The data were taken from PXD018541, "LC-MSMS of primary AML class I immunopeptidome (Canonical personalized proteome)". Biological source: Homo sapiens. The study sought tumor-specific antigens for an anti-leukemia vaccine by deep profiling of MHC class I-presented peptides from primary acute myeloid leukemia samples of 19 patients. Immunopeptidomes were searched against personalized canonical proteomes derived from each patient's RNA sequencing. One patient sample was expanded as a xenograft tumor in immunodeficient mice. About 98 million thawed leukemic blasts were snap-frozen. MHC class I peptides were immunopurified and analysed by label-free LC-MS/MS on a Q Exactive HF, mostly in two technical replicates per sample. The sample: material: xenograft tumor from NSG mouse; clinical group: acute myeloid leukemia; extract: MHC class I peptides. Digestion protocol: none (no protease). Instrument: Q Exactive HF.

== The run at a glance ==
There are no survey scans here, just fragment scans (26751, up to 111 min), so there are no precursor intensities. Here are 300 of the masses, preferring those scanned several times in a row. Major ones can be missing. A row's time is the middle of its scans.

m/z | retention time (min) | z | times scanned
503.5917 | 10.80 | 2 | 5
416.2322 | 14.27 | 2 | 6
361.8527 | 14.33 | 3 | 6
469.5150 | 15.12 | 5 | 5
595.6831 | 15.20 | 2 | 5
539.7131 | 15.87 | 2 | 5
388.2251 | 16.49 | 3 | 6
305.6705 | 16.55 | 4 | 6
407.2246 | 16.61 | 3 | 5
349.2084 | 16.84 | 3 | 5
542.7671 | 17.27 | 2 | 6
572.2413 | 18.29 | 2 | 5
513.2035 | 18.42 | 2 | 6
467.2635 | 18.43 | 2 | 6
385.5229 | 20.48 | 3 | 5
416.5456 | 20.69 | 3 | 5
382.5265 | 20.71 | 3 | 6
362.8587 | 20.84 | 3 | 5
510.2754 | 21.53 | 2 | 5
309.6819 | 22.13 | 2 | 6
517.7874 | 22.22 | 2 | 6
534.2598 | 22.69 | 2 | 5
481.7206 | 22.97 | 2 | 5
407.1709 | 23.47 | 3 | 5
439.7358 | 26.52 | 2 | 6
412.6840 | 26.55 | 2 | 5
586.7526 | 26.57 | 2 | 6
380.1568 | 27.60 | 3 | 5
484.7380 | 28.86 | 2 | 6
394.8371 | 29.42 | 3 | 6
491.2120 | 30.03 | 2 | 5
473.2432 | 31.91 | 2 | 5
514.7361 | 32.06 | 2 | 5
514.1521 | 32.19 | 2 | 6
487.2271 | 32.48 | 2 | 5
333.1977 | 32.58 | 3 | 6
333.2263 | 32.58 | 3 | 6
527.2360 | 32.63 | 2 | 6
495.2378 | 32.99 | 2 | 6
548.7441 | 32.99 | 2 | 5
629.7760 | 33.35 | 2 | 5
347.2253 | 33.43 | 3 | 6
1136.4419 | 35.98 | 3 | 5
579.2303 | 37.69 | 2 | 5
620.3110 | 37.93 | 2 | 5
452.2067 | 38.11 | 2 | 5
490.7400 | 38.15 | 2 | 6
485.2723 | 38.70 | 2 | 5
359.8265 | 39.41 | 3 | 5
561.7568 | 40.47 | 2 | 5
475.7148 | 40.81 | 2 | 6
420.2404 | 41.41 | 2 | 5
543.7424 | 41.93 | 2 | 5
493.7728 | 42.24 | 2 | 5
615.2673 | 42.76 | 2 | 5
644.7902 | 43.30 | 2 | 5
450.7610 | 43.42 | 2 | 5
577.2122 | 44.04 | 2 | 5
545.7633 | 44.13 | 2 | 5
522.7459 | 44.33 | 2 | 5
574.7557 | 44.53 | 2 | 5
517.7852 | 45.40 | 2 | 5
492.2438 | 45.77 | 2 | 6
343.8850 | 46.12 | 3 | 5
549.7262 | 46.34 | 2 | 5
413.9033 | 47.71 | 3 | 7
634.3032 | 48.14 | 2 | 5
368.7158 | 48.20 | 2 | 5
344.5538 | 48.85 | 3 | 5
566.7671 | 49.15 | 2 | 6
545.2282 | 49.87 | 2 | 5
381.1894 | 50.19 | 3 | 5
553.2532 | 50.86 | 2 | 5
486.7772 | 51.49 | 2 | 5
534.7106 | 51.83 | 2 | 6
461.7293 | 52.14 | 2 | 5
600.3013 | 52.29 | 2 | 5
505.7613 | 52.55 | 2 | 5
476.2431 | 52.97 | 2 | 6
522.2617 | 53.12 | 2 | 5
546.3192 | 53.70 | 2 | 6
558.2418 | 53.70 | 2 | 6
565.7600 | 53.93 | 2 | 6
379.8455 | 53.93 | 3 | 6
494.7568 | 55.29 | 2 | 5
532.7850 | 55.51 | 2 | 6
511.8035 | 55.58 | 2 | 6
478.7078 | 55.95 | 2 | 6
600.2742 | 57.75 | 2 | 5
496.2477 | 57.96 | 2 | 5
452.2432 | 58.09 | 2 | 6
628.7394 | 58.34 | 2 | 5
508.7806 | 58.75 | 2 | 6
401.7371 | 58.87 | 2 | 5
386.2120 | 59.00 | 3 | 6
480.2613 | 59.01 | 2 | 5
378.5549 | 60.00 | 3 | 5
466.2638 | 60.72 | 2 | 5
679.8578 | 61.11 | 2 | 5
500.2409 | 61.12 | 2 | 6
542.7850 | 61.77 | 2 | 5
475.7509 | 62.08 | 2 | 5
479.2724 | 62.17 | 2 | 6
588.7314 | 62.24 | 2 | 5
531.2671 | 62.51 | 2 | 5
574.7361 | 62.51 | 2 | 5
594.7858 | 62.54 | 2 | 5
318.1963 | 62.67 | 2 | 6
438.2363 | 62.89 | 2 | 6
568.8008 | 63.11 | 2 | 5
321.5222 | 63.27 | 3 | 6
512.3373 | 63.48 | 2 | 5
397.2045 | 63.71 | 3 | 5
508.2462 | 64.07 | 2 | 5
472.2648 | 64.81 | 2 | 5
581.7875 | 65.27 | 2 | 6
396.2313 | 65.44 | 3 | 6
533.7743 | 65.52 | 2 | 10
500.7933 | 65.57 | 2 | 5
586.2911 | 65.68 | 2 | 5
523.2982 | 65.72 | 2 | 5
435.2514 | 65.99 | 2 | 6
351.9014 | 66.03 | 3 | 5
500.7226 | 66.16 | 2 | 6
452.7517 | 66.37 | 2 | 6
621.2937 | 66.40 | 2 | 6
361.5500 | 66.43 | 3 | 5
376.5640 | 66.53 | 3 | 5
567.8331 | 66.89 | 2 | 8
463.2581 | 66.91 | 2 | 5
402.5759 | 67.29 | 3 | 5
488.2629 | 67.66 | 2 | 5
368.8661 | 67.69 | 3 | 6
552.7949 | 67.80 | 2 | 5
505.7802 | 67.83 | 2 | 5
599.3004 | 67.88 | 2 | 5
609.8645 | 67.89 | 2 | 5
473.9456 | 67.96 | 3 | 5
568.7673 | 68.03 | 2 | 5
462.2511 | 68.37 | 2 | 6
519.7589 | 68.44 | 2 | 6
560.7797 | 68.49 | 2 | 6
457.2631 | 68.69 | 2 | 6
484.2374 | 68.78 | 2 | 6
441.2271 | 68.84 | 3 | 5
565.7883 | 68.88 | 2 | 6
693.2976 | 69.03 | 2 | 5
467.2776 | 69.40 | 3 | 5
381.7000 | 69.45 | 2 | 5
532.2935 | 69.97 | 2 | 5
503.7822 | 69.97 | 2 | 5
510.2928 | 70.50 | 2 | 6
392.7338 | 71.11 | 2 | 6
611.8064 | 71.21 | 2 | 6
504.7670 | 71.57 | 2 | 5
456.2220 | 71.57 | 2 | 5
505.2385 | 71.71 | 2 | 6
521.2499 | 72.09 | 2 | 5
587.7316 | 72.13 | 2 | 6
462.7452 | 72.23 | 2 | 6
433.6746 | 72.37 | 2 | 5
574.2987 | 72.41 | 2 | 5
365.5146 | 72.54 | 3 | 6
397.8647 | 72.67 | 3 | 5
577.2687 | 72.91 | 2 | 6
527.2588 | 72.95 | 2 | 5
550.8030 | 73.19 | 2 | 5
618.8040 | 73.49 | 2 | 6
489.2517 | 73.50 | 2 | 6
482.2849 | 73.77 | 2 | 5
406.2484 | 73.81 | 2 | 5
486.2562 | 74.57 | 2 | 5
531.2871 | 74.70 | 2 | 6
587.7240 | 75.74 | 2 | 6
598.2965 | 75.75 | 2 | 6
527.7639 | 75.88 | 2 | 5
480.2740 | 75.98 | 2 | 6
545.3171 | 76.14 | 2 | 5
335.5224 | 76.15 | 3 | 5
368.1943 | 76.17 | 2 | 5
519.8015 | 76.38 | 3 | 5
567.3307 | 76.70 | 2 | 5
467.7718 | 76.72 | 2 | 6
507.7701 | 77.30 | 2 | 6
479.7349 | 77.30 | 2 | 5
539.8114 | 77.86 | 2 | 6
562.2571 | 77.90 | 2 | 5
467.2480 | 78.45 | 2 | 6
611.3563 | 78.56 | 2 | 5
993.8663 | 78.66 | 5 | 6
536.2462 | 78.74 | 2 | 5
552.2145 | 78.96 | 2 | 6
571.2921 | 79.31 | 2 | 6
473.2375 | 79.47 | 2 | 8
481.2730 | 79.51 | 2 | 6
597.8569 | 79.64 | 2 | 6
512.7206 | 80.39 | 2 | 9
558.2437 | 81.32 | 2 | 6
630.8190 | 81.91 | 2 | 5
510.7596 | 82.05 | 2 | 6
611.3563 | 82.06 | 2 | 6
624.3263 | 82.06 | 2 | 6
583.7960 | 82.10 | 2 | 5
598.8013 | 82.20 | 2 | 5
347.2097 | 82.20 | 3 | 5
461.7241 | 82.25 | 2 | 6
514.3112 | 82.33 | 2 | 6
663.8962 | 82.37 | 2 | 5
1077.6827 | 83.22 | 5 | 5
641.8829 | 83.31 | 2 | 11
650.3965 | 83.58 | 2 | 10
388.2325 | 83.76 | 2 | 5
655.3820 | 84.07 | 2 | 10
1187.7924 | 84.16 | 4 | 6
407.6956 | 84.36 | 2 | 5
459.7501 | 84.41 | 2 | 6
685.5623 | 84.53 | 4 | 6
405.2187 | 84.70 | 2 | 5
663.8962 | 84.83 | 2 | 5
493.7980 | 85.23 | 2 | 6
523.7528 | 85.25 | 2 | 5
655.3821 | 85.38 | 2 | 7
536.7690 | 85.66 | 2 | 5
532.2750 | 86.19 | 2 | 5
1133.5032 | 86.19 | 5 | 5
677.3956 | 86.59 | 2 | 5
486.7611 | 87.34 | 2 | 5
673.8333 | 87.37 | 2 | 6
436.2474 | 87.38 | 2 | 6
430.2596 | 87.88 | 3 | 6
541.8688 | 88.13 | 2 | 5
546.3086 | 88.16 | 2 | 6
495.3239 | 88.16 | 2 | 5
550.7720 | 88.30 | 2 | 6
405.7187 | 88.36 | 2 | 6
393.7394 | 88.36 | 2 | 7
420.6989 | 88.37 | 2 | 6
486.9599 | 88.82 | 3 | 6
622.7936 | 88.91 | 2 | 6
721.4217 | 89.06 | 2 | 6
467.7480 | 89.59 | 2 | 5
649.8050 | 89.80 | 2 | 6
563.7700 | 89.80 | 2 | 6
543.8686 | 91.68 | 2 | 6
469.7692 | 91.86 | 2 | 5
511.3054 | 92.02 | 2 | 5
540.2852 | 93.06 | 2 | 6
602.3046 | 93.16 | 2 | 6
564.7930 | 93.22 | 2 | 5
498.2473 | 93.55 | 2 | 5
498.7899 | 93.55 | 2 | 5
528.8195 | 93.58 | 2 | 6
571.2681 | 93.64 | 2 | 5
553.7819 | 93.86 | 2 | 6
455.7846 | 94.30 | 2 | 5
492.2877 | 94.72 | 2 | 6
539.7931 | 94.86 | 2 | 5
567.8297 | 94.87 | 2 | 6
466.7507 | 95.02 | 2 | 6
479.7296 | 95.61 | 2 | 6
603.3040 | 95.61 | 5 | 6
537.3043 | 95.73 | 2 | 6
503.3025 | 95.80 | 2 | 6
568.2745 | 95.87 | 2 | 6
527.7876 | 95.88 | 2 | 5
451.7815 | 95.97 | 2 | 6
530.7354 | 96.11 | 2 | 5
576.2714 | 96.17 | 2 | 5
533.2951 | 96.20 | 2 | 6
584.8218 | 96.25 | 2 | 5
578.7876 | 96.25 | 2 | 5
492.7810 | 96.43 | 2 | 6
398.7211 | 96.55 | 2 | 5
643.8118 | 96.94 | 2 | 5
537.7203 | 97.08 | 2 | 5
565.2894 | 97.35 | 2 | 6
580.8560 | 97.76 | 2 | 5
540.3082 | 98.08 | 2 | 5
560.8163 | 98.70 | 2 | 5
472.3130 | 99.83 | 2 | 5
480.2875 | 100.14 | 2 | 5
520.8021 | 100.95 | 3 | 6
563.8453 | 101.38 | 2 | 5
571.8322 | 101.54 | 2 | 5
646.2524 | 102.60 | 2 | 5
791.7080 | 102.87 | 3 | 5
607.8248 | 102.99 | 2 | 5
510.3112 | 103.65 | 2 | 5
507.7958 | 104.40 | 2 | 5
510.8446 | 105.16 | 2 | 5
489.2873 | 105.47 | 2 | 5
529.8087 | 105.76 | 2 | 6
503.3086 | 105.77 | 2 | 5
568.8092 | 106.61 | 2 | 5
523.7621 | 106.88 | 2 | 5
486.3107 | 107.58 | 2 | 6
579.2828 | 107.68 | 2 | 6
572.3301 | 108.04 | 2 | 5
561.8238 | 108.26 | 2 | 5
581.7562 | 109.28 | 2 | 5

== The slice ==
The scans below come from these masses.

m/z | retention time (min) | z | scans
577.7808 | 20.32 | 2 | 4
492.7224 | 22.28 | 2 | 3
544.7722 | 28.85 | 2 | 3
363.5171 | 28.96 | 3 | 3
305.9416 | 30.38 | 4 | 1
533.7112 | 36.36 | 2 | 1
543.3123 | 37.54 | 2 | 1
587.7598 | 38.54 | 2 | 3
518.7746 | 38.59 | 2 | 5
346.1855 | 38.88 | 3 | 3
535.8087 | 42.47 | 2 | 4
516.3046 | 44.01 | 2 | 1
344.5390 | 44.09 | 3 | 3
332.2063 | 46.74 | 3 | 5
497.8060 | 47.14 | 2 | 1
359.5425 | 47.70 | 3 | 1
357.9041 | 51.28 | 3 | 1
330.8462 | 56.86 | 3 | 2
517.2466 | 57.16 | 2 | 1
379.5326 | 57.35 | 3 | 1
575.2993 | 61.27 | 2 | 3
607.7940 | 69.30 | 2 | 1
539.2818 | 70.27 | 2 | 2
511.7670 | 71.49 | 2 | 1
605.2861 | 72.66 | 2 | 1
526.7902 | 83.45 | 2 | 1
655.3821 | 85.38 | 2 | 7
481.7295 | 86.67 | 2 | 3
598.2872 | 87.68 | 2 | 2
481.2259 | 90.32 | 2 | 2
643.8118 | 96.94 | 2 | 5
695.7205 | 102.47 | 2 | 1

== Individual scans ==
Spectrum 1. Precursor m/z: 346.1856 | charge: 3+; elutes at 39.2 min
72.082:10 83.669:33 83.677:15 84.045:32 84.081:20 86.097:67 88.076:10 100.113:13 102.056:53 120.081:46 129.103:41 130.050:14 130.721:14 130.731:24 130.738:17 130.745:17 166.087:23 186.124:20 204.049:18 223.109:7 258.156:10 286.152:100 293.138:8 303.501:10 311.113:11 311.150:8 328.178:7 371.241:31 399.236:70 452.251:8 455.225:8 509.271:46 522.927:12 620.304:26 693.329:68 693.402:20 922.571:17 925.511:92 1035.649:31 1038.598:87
Best hit: RELEGKTGF
Conf.: near certain
Peak annotations: 84.05 immonium E-H2O, 84.08 immonium K-NH3, 86.10 immonium L/I, 102.06 immonium E, 120.08 immonium F, 166.09 y1, 223.11 y2, 258.16 a2, 286.15 b2, 311.15 y6-NH3 2+, 371.24 a3, 399.24 b3, 452.25 y4, 509.27 y5, 620.30 y6-H2O

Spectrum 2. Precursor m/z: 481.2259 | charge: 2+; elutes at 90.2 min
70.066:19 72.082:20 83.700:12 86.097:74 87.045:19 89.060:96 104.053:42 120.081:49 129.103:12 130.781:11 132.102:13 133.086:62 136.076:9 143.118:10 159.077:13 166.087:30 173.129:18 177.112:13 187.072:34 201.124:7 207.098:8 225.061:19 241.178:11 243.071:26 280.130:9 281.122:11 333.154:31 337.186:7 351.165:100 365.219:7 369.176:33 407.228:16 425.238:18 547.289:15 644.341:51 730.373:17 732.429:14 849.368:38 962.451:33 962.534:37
Best hit: GEMPPGLNF
Conf.: near certain
Peak annotations: 70.07 immonium P, 86.10 immonium L/I, 104.05 immonium M, 120.08 immonium F, 159.08 a2, 166.09 y1, 187.07 b2, 280.13 y2, 365.22 internal-PPGL, 547.29 y5, 644.34 y6

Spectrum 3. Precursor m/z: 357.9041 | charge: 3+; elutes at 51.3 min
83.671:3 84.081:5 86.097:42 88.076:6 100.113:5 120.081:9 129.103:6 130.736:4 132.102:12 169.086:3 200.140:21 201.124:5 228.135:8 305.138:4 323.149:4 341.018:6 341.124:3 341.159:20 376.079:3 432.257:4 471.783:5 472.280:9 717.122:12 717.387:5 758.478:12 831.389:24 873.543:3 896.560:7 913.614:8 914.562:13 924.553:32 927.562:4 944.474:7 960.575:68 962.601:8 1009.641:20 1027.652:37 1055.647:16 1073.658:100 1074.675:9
Best hit: none found

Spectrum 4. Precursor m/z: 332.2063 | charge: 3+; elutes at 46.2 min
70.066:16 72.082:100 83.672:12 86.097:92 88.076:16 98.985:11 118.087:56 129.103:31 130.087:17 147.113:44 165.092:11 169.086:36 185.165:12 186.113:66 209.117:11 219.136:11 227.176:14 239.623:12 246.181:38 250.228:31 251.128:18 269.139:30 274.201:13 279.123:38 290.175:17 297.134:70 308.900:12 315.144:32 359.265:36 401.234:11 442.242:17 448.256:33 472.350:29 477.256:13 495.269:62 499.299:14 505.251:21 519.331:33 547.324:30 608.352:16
Best hit: GQHTVLLVK
Conf.: near certain
Peak annotations: 72.08 immonium V, 86.10 immonium L/I, 129.10 y1-H2O, 130.09 y1-NH3, 147.11 y1, 246.18 y2, 359.27 y3, 472.35 y4, 505.25 b5-H2O

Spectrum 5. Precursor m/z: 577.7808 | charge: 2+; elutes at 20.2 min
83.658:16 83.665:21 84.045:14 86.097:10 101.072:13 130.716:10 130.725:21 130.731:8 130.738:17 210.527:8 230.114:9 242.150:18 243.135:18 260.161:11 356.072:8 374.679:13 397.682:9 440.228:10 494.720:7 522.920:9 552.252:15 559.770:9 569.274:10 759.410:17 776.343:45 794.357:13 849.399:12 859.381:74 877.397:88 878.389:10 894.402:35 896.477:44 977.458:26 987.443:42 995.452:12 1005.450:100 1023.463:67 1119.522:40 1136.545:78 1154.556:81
Best hit: EEHRNQTQL
Conf.: near certain
Peak annotations: 84.05 immonium E-H2O, 86.10 immonium L/I, 101.07 immonium Q, 230.11 internal-QT, 242.15 y2-H2O, 243.14 y2-NH3, 260.16 y2, 397.68 b6 2+, 440.23 y7-NH3 2+, 552.25 b4, 569.27 precursor-NH3 2+, 759.41 y6, 776.34 b6-H2O, 794.36 b6, 877.40 b7-H2O, 896.48 y7, 1005.45 b8-H2O, 1023.46 b8, 1154.56 precursor

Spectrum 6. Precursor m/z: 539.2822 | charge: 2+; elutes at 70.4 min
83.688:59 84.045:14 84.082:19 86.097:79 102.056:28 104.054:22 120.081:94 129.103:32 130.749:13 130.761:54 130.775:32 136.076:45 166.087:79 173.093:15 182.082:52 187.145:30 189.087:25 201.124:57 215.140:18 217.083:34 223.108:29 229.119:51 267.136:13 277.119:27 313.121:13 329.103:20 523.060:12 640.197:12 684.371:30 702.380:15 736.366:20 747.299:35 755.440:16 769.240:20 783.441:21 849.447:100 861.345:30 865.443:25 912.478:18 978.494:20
Best hit: VEAERVVEF
Conf.: near certain
Peak annotations: 84.05 immonium E-H2O, 102.06 immonium E, 120.08 immonium F, 166.09 y1, 201.12 a2, 229.12 b2, 277.12 y2-H2O, 684.37 b6, 755.44 a7, 783.44 b7, 849.45 y7, 912.48 b8, 978.49 y8

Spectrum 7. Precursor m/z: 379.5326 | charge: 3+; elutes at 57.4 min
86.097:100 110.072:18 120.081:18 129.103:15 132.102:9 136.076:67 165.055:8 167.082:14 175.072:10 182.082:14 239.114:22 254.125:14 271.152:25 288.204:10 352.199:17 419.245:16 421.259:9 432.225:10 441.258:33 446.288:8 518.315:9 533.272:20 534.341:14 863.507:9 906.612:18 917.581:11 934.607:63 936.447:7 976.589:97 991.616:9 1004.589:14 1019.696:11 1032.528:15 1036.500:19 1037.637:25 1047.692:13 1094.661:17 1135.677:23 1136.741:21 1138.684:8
Best hit: NRLGYTHLY
Conf.: near certain
Peak annotations: 86.10 immonium L/I, 110.07 immonium H, 136.08 immonium Y, 182.08 y1, 254.13 b2-NH3, 271.15 b2, 352.20 internal-THL, 432.23 y3, 441.26 b4, 533.27 y4

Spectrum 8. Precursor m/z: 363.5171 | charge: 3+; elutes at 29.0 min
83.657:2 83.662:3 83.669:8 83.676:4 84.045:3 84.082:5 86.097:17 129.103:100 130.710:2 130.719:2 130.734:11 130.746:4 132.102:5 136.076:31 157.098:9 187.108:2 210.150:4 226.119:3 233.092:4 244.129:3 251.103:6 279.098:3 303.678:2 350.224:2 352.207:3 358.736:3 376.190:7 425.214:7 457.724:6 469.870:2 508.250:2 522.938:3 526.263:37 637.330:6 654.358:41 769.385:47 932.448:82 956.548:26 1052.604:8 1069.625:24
Best hit: GVYDKTSRY
Conf.: near certain
Peak annotations: 84.08 immonium K-NH3, 129.10 a2, 136.08 immonium Y, 157.10 b2, 244.13 internal-DK, 251.10 internal-YD-CO, 279.10 internal-YD, 425.21 y3, 457.72 y7-H2O 2+, 508.25 y4-H2O, 526.26 y4, 637.33 y5-NH3, 654.36 y5, 769.39 y6, 932.45 y7

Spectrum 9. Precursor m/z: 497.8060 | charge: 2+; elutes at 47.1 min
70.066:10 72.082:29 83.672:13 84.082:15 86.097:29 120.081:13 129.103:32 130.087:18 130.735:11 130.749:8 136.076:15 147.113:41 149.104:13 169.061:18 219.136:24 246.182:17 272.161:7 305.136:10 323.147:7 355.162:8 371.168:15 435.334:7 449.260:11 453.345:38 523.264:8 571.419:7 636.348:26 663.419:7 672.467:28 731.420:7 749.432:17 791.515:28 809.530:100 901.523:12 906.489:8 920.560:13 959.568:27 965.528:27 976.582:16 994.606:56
Best hit: GQHTVLLVK
Conf.: near certain
Peak annotations: 72.08 immonium V, 84.08 immonium K-NH3, 86.10 immonium L/I, 129.10 y1-H2O, 130.09 y1-NH3, 147.11 y1, 169.06 b2-NH3, 246.18 y2, 305.14 b3-H2O, 323.15 b3, 523.26 b5, 571.42 y5, 636.35 b6, 672.47 y6, 731.42 b7-H2O, 749.43 b7, 791.52 y7-H2O, 809.53 y7, 920.56 y8-NH3, 994.61 precursor

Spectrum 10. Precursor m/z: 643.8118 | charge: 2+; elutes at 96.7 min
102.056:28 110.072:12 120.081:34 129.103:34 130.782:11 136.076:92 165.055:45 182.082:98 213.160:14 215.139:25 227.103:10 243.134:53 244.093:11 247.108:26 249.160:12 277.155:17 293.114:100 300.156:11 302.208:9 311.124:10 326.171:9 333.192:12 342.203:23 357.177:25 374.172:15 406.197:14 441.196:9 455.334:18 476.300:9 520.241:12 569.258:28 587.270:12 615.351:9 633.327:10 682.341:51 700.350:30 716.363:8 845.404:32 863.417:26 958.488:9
Best hit: ETIDQLYLEY
Conf.: near certain
Peak annotations: 102.06 a1, 136.08 immonium Y, 182.08 y1, 215.14 internal-TI, 243.13 internal-LE, 244.09 internal-DQ, 249.16 internal-LY-CO, 277.16 internal-LY, 293.11 y2-H2O, 311.12 y2, 326.17 b3-H2O, 357.18 internal-IDQ, 406.20 y3-H2O, 441.20 b4-H2O, 520.24 internal-DQLY, 569.26 b5-H2O, 587.27 b5, 682.34 b6-H2O, 700.35 b6, 845.40 b7-H2O, 863.42 b7, 958.49 b8-H2O

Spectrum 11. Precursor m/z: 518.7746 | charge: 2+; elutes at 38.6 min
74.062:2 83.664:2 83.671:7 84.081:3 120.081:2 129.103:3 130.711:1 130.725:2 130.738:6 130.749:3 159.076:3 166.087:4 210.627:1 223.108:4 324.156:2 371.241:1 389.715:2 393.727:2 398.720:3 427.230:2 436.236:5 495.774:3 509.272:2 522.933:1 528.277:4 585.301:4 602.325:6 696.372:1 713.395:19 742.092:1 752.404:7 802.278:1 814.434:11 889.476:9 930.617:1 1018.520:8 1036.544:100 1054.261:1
The same neutral mass as scan 1, in a different charge state. The peaks in common include scan 1's y1, y2 and y5.
Best hit: RELEGKTGF
Conf.: near certain
Peak annotations: 84.08 immonium K-NH3, 120.08 immonium F, 166.09 y1, 223.11 y2, 324.16 y3, 371.24 a3, 398.72 b7-H2O 2+, 427.23 b8-H2O 2+, 436.24 b8 2+, 509.27 y5, 528.28 b4, 585.30 b5, 696.37 b6-NH3, 713.40 b6, 1036.54 precursor

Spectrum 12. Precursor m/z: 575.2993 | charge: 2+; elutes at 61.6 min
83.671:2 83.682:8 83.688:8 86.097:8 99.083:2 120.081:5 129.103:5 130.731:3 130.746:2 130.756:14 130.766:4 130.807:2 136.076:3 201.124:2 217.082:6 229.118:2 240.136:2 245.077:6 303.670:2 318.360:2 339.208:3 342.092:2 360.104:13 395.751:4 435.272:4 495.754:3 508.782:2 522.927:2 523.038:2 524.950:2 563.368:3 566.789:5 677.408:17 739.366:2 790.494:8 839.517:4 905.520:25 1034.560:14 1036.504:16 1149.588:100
Best hit: DEDINKRFL
Conf.: near certain
Peak annotations: 86.10 immonium L/I, 120.08 immonium F, 217.08 a2, 245.08 b2, 339.21 y5 2+, 342.09 b3-H2O, 360.10 b3, 395.75 y6 2+, 435.27 y3, 508.78 y8-H2O 2+, 563.37 y4, 566.79 precursor-NH3 2+, 677.41 y5, 790.49 y6, 905.52 y7, 1034.56 y8, 1149.59 precursor

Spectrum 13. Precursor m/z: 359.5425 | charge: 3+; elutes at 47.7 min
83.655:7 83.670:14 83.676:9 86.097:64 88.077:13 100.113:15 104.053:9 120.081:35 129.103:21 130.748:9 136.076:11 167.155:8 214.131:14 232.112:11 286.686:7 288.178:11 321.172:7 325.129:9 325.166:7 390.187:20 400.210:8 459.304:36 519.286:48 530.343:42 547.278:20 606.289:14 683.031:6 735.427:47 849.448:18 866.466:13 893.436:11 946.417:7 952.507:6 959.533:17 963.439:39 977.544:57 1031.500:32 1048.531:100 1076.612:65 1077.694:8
Best hit: GRWFAGRKV
Conf.: near certain
Peak annotations: 120.08 immonium F, 214.13 b2, 400.21 b3, 459.30 y4, 519.29 a4, 530.34 y5, 547.28 b4, 959.53 b8, 1076.61 precursor

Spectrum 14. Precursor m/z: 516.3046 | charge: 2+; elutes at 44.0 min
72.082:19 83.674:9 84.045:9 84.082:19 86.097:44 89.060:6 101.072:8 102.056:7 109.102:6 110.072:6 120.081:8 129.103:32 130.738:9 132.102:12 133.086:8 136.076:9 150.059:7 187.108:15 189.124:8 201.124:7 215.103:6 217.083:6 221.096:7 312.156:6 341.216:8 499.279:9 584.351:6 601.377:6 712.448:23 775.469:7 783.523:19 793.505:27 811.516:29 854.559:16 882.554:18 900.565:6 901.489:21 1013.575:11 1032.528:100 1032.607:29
Best hit: VRTLNKVAM
Conf.: near certain
Peak annotations: 72.08 immonium V, 84.08 immonium K-NH3, 86.10 immonium L/I, 150.06 y1, 221.10 y2, 584.35 b5, 712.45 b6, 783.52 a7, 793.51 b7-H2O, 811.52 b7, 854.56 a8, 882.55 b8

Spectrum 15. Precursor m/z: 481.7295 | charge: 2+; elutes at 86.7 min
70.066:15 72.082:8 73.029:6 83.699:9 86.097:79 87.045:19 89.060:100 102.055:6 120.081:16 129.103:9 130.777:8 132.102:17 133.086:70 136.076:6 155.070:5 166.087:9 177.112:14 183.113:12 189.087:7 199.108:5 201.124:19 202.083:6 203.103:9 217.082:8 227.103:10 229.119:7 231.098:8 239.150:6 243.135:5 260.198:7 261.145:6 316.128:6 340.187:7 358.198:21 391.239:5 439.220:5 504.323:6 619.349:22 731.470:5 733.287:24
Best hit: SELGSMPEL
Conf.: near certain
Peak annotations: 70.07 immonium P, 86.10 immonium L/I, 102.06 immonium E, 132.10 y1, 189.09 a2, 217.08 b2, 243.14 y2-H2O, 261.15 y2, 340.19 y3-H2O, 358.20 y3

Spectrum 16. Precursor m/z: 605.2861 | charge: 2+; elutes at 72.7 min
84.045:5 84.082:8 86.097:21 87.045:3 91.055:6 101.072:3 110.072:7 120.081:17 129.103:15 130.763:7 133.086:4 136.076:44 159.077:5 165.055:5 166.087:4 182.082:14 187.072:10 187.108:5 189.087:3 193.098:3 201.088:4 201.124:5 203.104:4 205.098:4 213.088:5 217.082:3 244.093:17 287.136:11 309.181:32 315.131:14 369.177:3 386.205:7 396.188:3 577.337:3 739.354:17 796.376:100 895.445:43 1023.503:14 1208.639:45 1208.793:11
Best hit: GEGAVGGFRSSW
Conf.: near certain
Peak annotations: 84.05 immonium E-H2O, 120.08 immonium F, 159.08 a2, 187.07 b2, 205.10 y1, 244.09 b3, 287.14 a4, 315.13 b4, 396.19 b5-H2O, 739.35 y6, 796.38 y7, 895.45 y8, 1023.50 y10

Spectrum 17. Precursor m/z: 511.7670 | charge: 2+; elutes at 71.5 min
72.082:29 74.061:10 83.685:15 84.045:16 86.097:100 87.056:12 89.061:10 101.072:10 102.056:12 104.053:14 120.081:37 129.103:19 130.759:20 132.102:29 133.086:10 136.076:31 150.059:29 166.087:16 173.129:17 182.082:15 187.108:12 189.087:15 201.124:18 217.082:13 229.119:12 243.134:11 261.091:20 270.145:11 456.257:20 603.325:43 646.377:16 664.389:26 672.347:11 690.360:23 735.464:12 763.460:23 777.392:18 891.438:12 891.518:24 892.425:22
Best hit: RELGFSSNL
Conf.: near certain
Peak annotations: 84.05 immonium E-H2O, 86.10 immonium L/I, 87.06 immonium N, 102.06 immonium E, 120.08 immonium F, 132.10 y1, 229.12 y2-NH3, 456.26 b4, 603.33 b5, 672.35 b6-H2O, 690.36 b6, 777.39 b7, 891.44 b8

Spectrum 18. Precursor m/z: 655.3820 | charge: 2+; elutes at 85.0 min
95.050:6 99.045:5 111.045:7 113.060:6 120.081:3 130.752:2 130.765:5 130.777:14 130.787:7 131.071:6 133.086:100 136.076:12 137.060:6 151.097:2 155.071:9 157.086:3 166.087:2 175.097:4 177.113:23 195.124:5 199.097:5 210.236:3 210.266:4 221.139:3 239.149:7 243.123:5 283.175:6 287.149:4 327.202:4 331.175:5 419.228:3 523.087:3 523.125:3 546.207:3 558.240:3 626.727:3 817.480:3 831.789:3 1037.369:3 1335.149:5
Best hit: no reliable match

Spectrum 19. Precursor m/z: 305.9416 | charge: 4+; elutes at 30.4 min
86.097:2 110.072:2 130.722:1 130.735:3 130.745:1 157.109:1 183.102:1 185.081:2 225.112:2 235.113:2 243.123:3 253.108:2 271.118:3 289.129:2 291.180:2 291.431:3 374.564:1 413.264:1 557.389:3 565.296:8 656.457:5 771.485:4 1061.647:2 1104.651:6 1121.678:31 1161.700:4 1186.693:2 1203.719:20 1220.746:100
Best hit: RRHDLLRRV
Conf.: very likely
Peak annotations: 86.10 immonium L/I, 110.07 immonium H, 157.11 b2 2+, 413.26 y3-NH3, 565.30 b4, 656.46 y5, 771.49 y6, 1220.75 precursor

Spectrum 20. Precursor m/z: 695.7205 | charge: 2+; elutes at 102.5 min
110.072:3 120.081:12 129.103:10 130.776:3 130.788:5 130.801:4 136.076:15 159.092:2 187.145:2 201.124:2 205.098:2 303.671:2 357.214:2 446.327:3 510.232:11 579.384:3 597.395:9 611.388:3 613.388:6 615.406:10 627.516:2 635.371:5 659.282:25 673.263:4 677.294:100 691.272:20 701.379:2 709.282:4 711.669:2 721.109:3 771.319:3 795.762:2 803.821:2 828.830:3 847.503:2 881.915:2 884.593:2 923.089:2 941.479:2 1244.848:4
Best hit: unknown

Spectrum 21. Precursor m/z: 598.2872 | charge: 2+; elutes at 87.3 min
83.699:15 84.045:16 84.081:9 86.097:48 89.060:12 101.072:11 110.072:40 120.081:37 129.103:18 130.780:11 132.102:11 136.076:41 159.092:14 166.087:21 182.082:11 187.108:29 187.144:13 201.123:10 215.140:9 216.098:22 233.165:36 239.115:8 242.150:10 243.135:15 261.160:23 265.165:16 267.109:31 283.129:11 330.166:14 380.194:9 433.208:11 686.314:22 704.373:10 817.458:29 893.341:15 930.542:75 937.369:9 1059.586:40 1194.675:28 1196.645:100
Best hit: WEQELYSQL
Conf.: very likely
Peak annotations: 84.05 immonium E-H2O, 86.10 immonium L/I, 101.07 immonium Q, 132.10 y1, 136.08 immonium Y, 159.09 immonium W, 242.15 y2-H2O, 243.14 y2-NH3, 330.17 y3-NH3, 686.31 b5
Another precursor seems to contribute: HEIIETIRW/2 at m/z 598.82, with 267.11 b2, 380.19 b3, 704.37 y5, 817.46 y6, 930.54 y7, 1059.59 y8

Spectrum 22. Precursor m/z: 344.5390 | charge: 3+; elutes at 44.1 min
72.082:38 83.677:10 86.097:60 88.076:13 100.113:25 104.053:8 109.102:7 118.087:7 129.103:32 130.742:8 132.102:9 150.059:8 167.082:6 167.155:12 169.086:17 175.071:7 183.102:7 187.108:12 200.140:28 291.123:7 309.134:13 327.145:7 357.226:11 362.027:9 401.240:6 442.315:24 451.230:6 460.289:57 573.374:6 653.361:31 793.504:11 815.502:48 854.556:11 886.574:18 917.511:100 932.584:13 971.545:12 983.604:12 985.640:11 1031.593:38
Best hit: VRTLNKVAM
Conf.: very likely
Peak annotations: 72.08 immonium V, 86.10 immonium L/I, 104.05 immonium M, 150.06 y1, 357.23 b3, 793.50 b7-H2O

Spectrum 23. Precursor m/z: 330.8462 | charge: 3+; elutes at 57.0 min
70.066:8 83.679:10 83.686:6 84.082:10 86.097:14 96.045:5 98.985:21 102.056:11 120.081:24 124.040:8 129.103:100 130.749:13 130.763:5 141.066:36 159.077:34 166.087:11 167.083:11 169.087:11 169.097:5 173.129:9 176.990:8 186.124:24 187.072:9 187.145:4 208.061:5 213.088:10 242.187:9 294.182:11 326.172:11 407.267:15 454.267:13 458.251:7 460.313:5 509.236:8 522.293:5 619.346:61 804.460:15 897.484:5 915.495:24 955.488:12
Best hit: GEGKPDLKF
Conf.: near certain
Peak annotations: 70.07 immonium P, 84.08 immonium K-NH3, 86.10 immonium L/I, 102.06 immonium E, 120.08 immonium F, 159.08 a2, 166.09 y1, 187.07 b2, 294.18 y2, 326.17 internal-PDL, 407.27 y3, 454.27 internal-KPDL, 458.25 y8-H2O 2+, 522.29 y4, 619.35 y5, 804.46 y7, 915.50 y8-H2O

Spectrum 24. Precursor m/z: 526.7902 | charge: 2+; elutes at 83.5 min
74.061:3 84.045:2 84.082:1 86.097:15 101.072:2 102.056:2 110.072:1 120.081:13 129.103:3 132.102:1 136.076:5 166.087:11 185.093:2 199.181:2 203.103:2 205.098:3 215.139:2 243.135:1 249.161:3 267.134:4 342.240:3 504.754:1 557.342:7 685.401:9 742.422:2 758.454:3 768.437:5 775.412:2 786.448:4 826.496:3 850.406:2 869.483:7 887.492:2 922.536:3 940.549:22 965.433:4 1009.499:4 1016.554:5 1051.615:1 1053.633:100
Best hit: SRSLLQTTF
Conf.: near certain
Peak annotations: 74.06 immonium T, 84.05 immonium Q-NH3, 86.10 immonium L/I, 101.07 immonium Q, 120.08 immonium F, 166.09 y1, 267.13 y2, 557.34 b5, 685.40 b6, 758.45 a7, 768.44 b7-H2O, 786.45 b7, 869.48 b8-H2O, 887.49 b8

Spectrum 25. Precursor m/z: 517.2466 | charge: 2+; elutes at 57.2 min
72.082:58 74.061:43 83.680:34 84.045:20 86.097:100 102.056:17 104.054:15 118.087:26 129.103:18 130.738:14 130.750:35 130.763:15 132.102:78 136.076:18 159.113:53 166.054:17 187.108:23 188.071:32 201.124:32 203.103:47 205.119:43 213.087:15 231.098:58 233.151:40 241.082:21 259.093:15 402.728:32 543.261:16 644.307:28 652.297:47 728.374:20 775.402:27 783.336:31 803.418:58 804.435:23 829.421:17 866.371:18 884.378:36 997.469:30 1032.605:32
Best hit: EEGPKEMTL
Conf.: likely
Peak annotations: 74.06 immonium T, 84.05 immonium E-H2O, 86.10 immonium L/I, 102.06 a1, 104.05 immonium M, 132.10 y1, 231.10 a2, 233.15 y2, 241.08 b2-H2O, 259.09 b2, 652.30 b6-H2O, 775.40 y7, 783.34 b7-H2O, 884.38 b8-H2O

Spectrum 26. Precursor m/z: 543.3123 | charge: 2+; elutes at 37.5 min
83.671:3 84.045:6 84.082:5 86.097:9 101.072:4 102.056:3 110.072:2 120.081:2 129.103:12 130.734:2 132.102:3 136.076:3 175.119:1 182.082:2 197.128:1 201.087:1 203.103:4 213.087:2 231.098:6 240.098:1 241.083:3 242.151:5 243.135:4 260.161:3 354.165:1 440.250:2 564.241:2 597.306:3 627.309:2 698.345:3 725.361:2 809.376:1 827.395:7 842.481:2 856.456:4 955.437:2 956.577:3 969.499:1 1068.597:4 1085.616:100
Best hit: SRLNNIVNR
Conf.: very likely
Peak annotations: 86.10 immonium L/I, 175.12 y1, 842.48 y7, 1085.62 precursor

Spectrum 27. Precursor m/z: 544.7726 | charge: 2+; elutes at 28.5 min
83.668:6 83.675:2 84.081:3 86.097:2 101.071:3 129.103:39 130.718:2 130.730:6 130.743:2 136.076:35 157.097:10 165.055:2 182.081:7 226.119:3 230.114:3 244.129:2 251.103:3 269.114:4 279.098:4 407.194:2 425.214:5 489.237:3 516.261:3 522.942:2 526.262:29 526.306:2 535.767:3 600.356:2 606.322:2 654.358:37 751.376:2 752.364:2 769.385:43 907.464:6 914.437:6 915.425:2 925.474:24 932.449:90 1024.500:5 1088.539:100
The same neutral mass as scan 8, at another charge and at about the same time. The peaks in common include that scan's b2, y3, y4, y5, y6 and y7.
Best hit: GVYDKTSRY
Conf.: very likely
Could also be: GVYDKTRSY, long shot
Peak annotations under the best match: 84.08 immonium K-NH3, 129.10 a2, 136.08 immonium Y, 157.10 b2, 182.08 y1, 244.13 internal-DK, 251.10 internal-YD-CO, 279.10 internal-YD, 407.19 internal-YDK, 425.21 y3, 516.26 y8 2+, 526.26 y4, 535.77 precursor-H2O 2+, 654.36 y5, 752.36 y6-NH3, 769.39 y6, 907.46 b8, 914.44 y7-H2O, 915.43 y7-NH3, 932.45 y7, 1088.54 precursor

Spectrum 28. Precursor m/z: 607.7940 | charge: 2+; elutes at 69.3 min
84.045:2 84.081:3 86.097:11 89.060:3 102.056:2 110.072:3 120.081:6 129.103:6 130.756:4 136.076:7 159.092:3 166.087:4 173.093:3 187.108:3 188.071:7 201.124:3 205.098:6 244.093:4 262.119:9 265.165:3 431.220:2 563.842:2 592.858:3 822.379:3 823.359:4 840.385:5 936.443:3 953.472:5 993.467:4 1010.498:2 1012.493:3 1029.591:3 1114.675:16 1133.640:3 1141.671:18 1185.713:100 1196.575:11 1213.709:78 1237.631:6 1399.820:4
Best hit: QEARPEEIGW
Conf.: very likely
Peak annotations: 84.05 immonium E-H2O, 86.10 immonium L/I, 102.06 immonium E, 159.09 immonium W, 205.10 y1, 262.12 y2, 822.38 b7-H2O, 823.36 b7-NH3, 840.39 b7, 936.44 b8-NH3, 953.47 b8, 993.47 b9-NH3, 1010.50 b9

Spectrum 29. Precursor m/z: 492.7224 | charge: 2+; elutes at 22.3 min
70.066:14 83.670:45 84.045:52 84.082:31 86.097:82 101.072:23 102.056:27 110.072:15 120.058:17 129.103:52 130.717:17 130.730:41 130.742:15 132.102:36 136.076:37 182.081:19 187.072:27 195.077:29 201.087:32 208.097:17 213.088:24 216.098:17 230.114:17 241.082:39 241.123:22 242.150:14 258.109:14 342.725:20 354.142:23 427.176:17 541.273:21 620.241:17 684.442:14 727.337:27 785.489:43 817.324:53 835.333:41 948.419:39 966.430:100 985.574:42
Best hit: QEGEGHSQL
Conf.: very likely
Peak annotations: 84.05 immonium E-H2O, 86.10 immonium L/I, 101.07 a1, 102.06 immonium E, 110.07 immonium H, 132.10 y1, 230.11 a2, 241.08 b2-NH3, 242.15 y2-H2O, 258.11 b2, 354.14 b7-H2O 2+, 427.18 b8 2+, 541.27 y5, 620.24 b6-H2O, 727.34 y7, 835.33 b8-H2O

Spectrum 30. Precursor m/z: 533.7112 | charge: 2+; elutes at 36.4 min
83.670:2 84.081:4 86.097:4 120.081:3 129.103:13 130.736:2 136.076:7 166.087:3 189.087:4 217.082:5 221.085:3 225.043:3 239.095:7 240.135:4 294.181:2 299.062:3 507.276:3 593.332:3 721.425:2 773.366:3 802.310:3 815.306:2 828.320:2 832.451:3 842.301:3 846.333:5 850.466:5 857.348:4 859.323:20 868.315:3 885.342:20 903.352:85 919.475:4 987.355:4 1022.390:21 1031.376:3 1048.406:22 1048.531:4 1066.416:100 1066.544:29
Best hit: no confident match

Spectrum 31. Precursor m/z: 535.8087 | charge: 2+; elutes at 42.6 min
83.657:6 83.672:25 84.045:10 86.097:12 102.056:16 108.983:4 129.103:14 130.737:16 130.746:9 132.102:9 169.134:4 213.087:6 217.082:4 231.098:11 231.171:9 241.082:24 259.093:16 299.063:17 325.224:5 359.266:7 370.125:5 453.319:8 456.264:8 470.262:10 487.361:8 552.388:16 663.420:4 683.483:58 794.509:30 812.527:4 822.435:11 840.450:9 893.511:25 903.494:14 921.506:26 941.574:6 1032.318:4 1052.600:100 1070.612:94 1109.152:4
Best hit: EEEPVKKVL
Conf.: near certain
Peak annotations: 84.05 immonium E-H2O, 86.10 immonium L/I, 102.06 a1, 132.10 y1, 231.10 a2, 231.17 y2, 241.08 b2-H2O, 259.09 b2, 325.22 internal-PVK, 359.27 y3, 370.13 b3-H2O, 453.32 internal-PVKK, 470.26 b8 2+, 487.36 y4, 552.39 internal-PVKKV, 683.48 y6, 794.51 y7-H2O, 812.53 y7, 822.44 b7-H2O, 840.45 b7, 921.51 b8-H2O, 941.57 y8, 1070.61 precursor

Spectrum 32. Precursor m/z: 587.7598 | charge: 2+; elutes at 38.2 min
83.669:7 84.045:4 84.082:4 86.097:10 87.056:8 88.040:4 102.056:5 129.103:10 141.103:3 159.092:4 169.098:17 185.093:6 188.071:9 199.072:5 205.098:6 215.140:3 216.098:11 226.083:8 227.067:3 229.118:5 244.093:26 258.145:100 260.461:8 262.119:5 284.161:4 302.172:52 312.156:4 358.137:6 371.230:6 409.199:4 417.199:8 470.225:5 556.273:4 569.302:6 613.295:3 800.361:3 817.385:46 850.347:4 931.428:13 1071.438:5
Best hit: NENPSKDQGW
Conf.: very likely
Peak annotations: 84.05 immonium E-H2O, 84.08 immonium K-NH3, 87.06 a1, 88.04 immonium D, 102.06 immonium E, 159.09 immonium W, 205.10 y1, 216.10 a2, 226.08 b2-H2O, 227.07 b2-NH3, 244.09 b2, 262.12 y2, 358.14 b3, 409.20 y7 2+, 556.27 internal-PSKDQ, 613.30 internal-PSKDQG, 800.36 y7-NH3, 817.39 y7, 931.43 y8

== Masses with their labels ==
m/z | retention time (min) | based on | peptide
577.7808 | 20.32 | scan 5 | EEHRNQTQL
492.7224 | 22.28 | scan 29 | QEGEGHSQL
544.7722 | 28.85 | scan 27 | GVYDKTSRY
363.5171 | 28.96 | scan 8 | GVYDKTSRY
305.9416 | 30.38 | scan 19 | RRHDLLRRV
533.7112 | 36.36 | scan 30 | unknown
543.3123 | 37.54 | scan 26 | SRLNNIVNR
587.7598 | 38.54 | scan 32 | NENPSKDQGW
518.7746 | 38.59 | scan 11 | RELEGKTGF
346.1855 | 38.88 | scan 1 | RELEGKTGF
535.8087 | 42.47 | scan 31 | EEEPVKKVL
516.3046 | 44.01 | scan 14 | VRTLNKVAM
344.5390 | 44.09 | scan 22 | VRTLNKVAM
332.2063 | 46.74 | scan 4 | GQHTVLLVK
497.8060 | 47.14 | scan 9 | GQHTVLLVK
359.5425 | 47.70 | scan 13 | GRWFAGRKV
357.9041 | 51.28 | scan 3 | unknown
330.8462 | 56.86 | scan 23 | GEGKPDLKF
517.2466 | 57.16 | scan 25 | EEGPKEMTL (uncertain)
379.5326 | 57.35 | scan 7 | NRLGYTHLY
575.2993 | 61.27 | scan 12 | DEDINKRFL
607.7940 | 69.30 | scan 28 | QEARPEEIGW
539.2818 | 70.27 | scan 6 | VEAERVVEF
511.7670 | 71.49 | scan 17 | RELGFSSNL
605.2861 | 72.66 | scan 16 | GEGAVGGFRSSW
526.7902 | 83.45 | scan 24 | SRSLLQTTF
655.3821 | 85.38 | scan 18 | probably a PEG-type polymer or detergent, in a series with steps of C2H4O
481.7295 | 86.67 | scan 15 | SELGSMPEL
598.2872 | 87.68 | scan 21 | WEQELYSQL
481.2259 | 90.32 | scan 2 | GEMPPGLNF
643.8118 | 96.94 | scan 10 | ETIDQLYLEY
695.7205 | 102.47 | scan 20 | unknown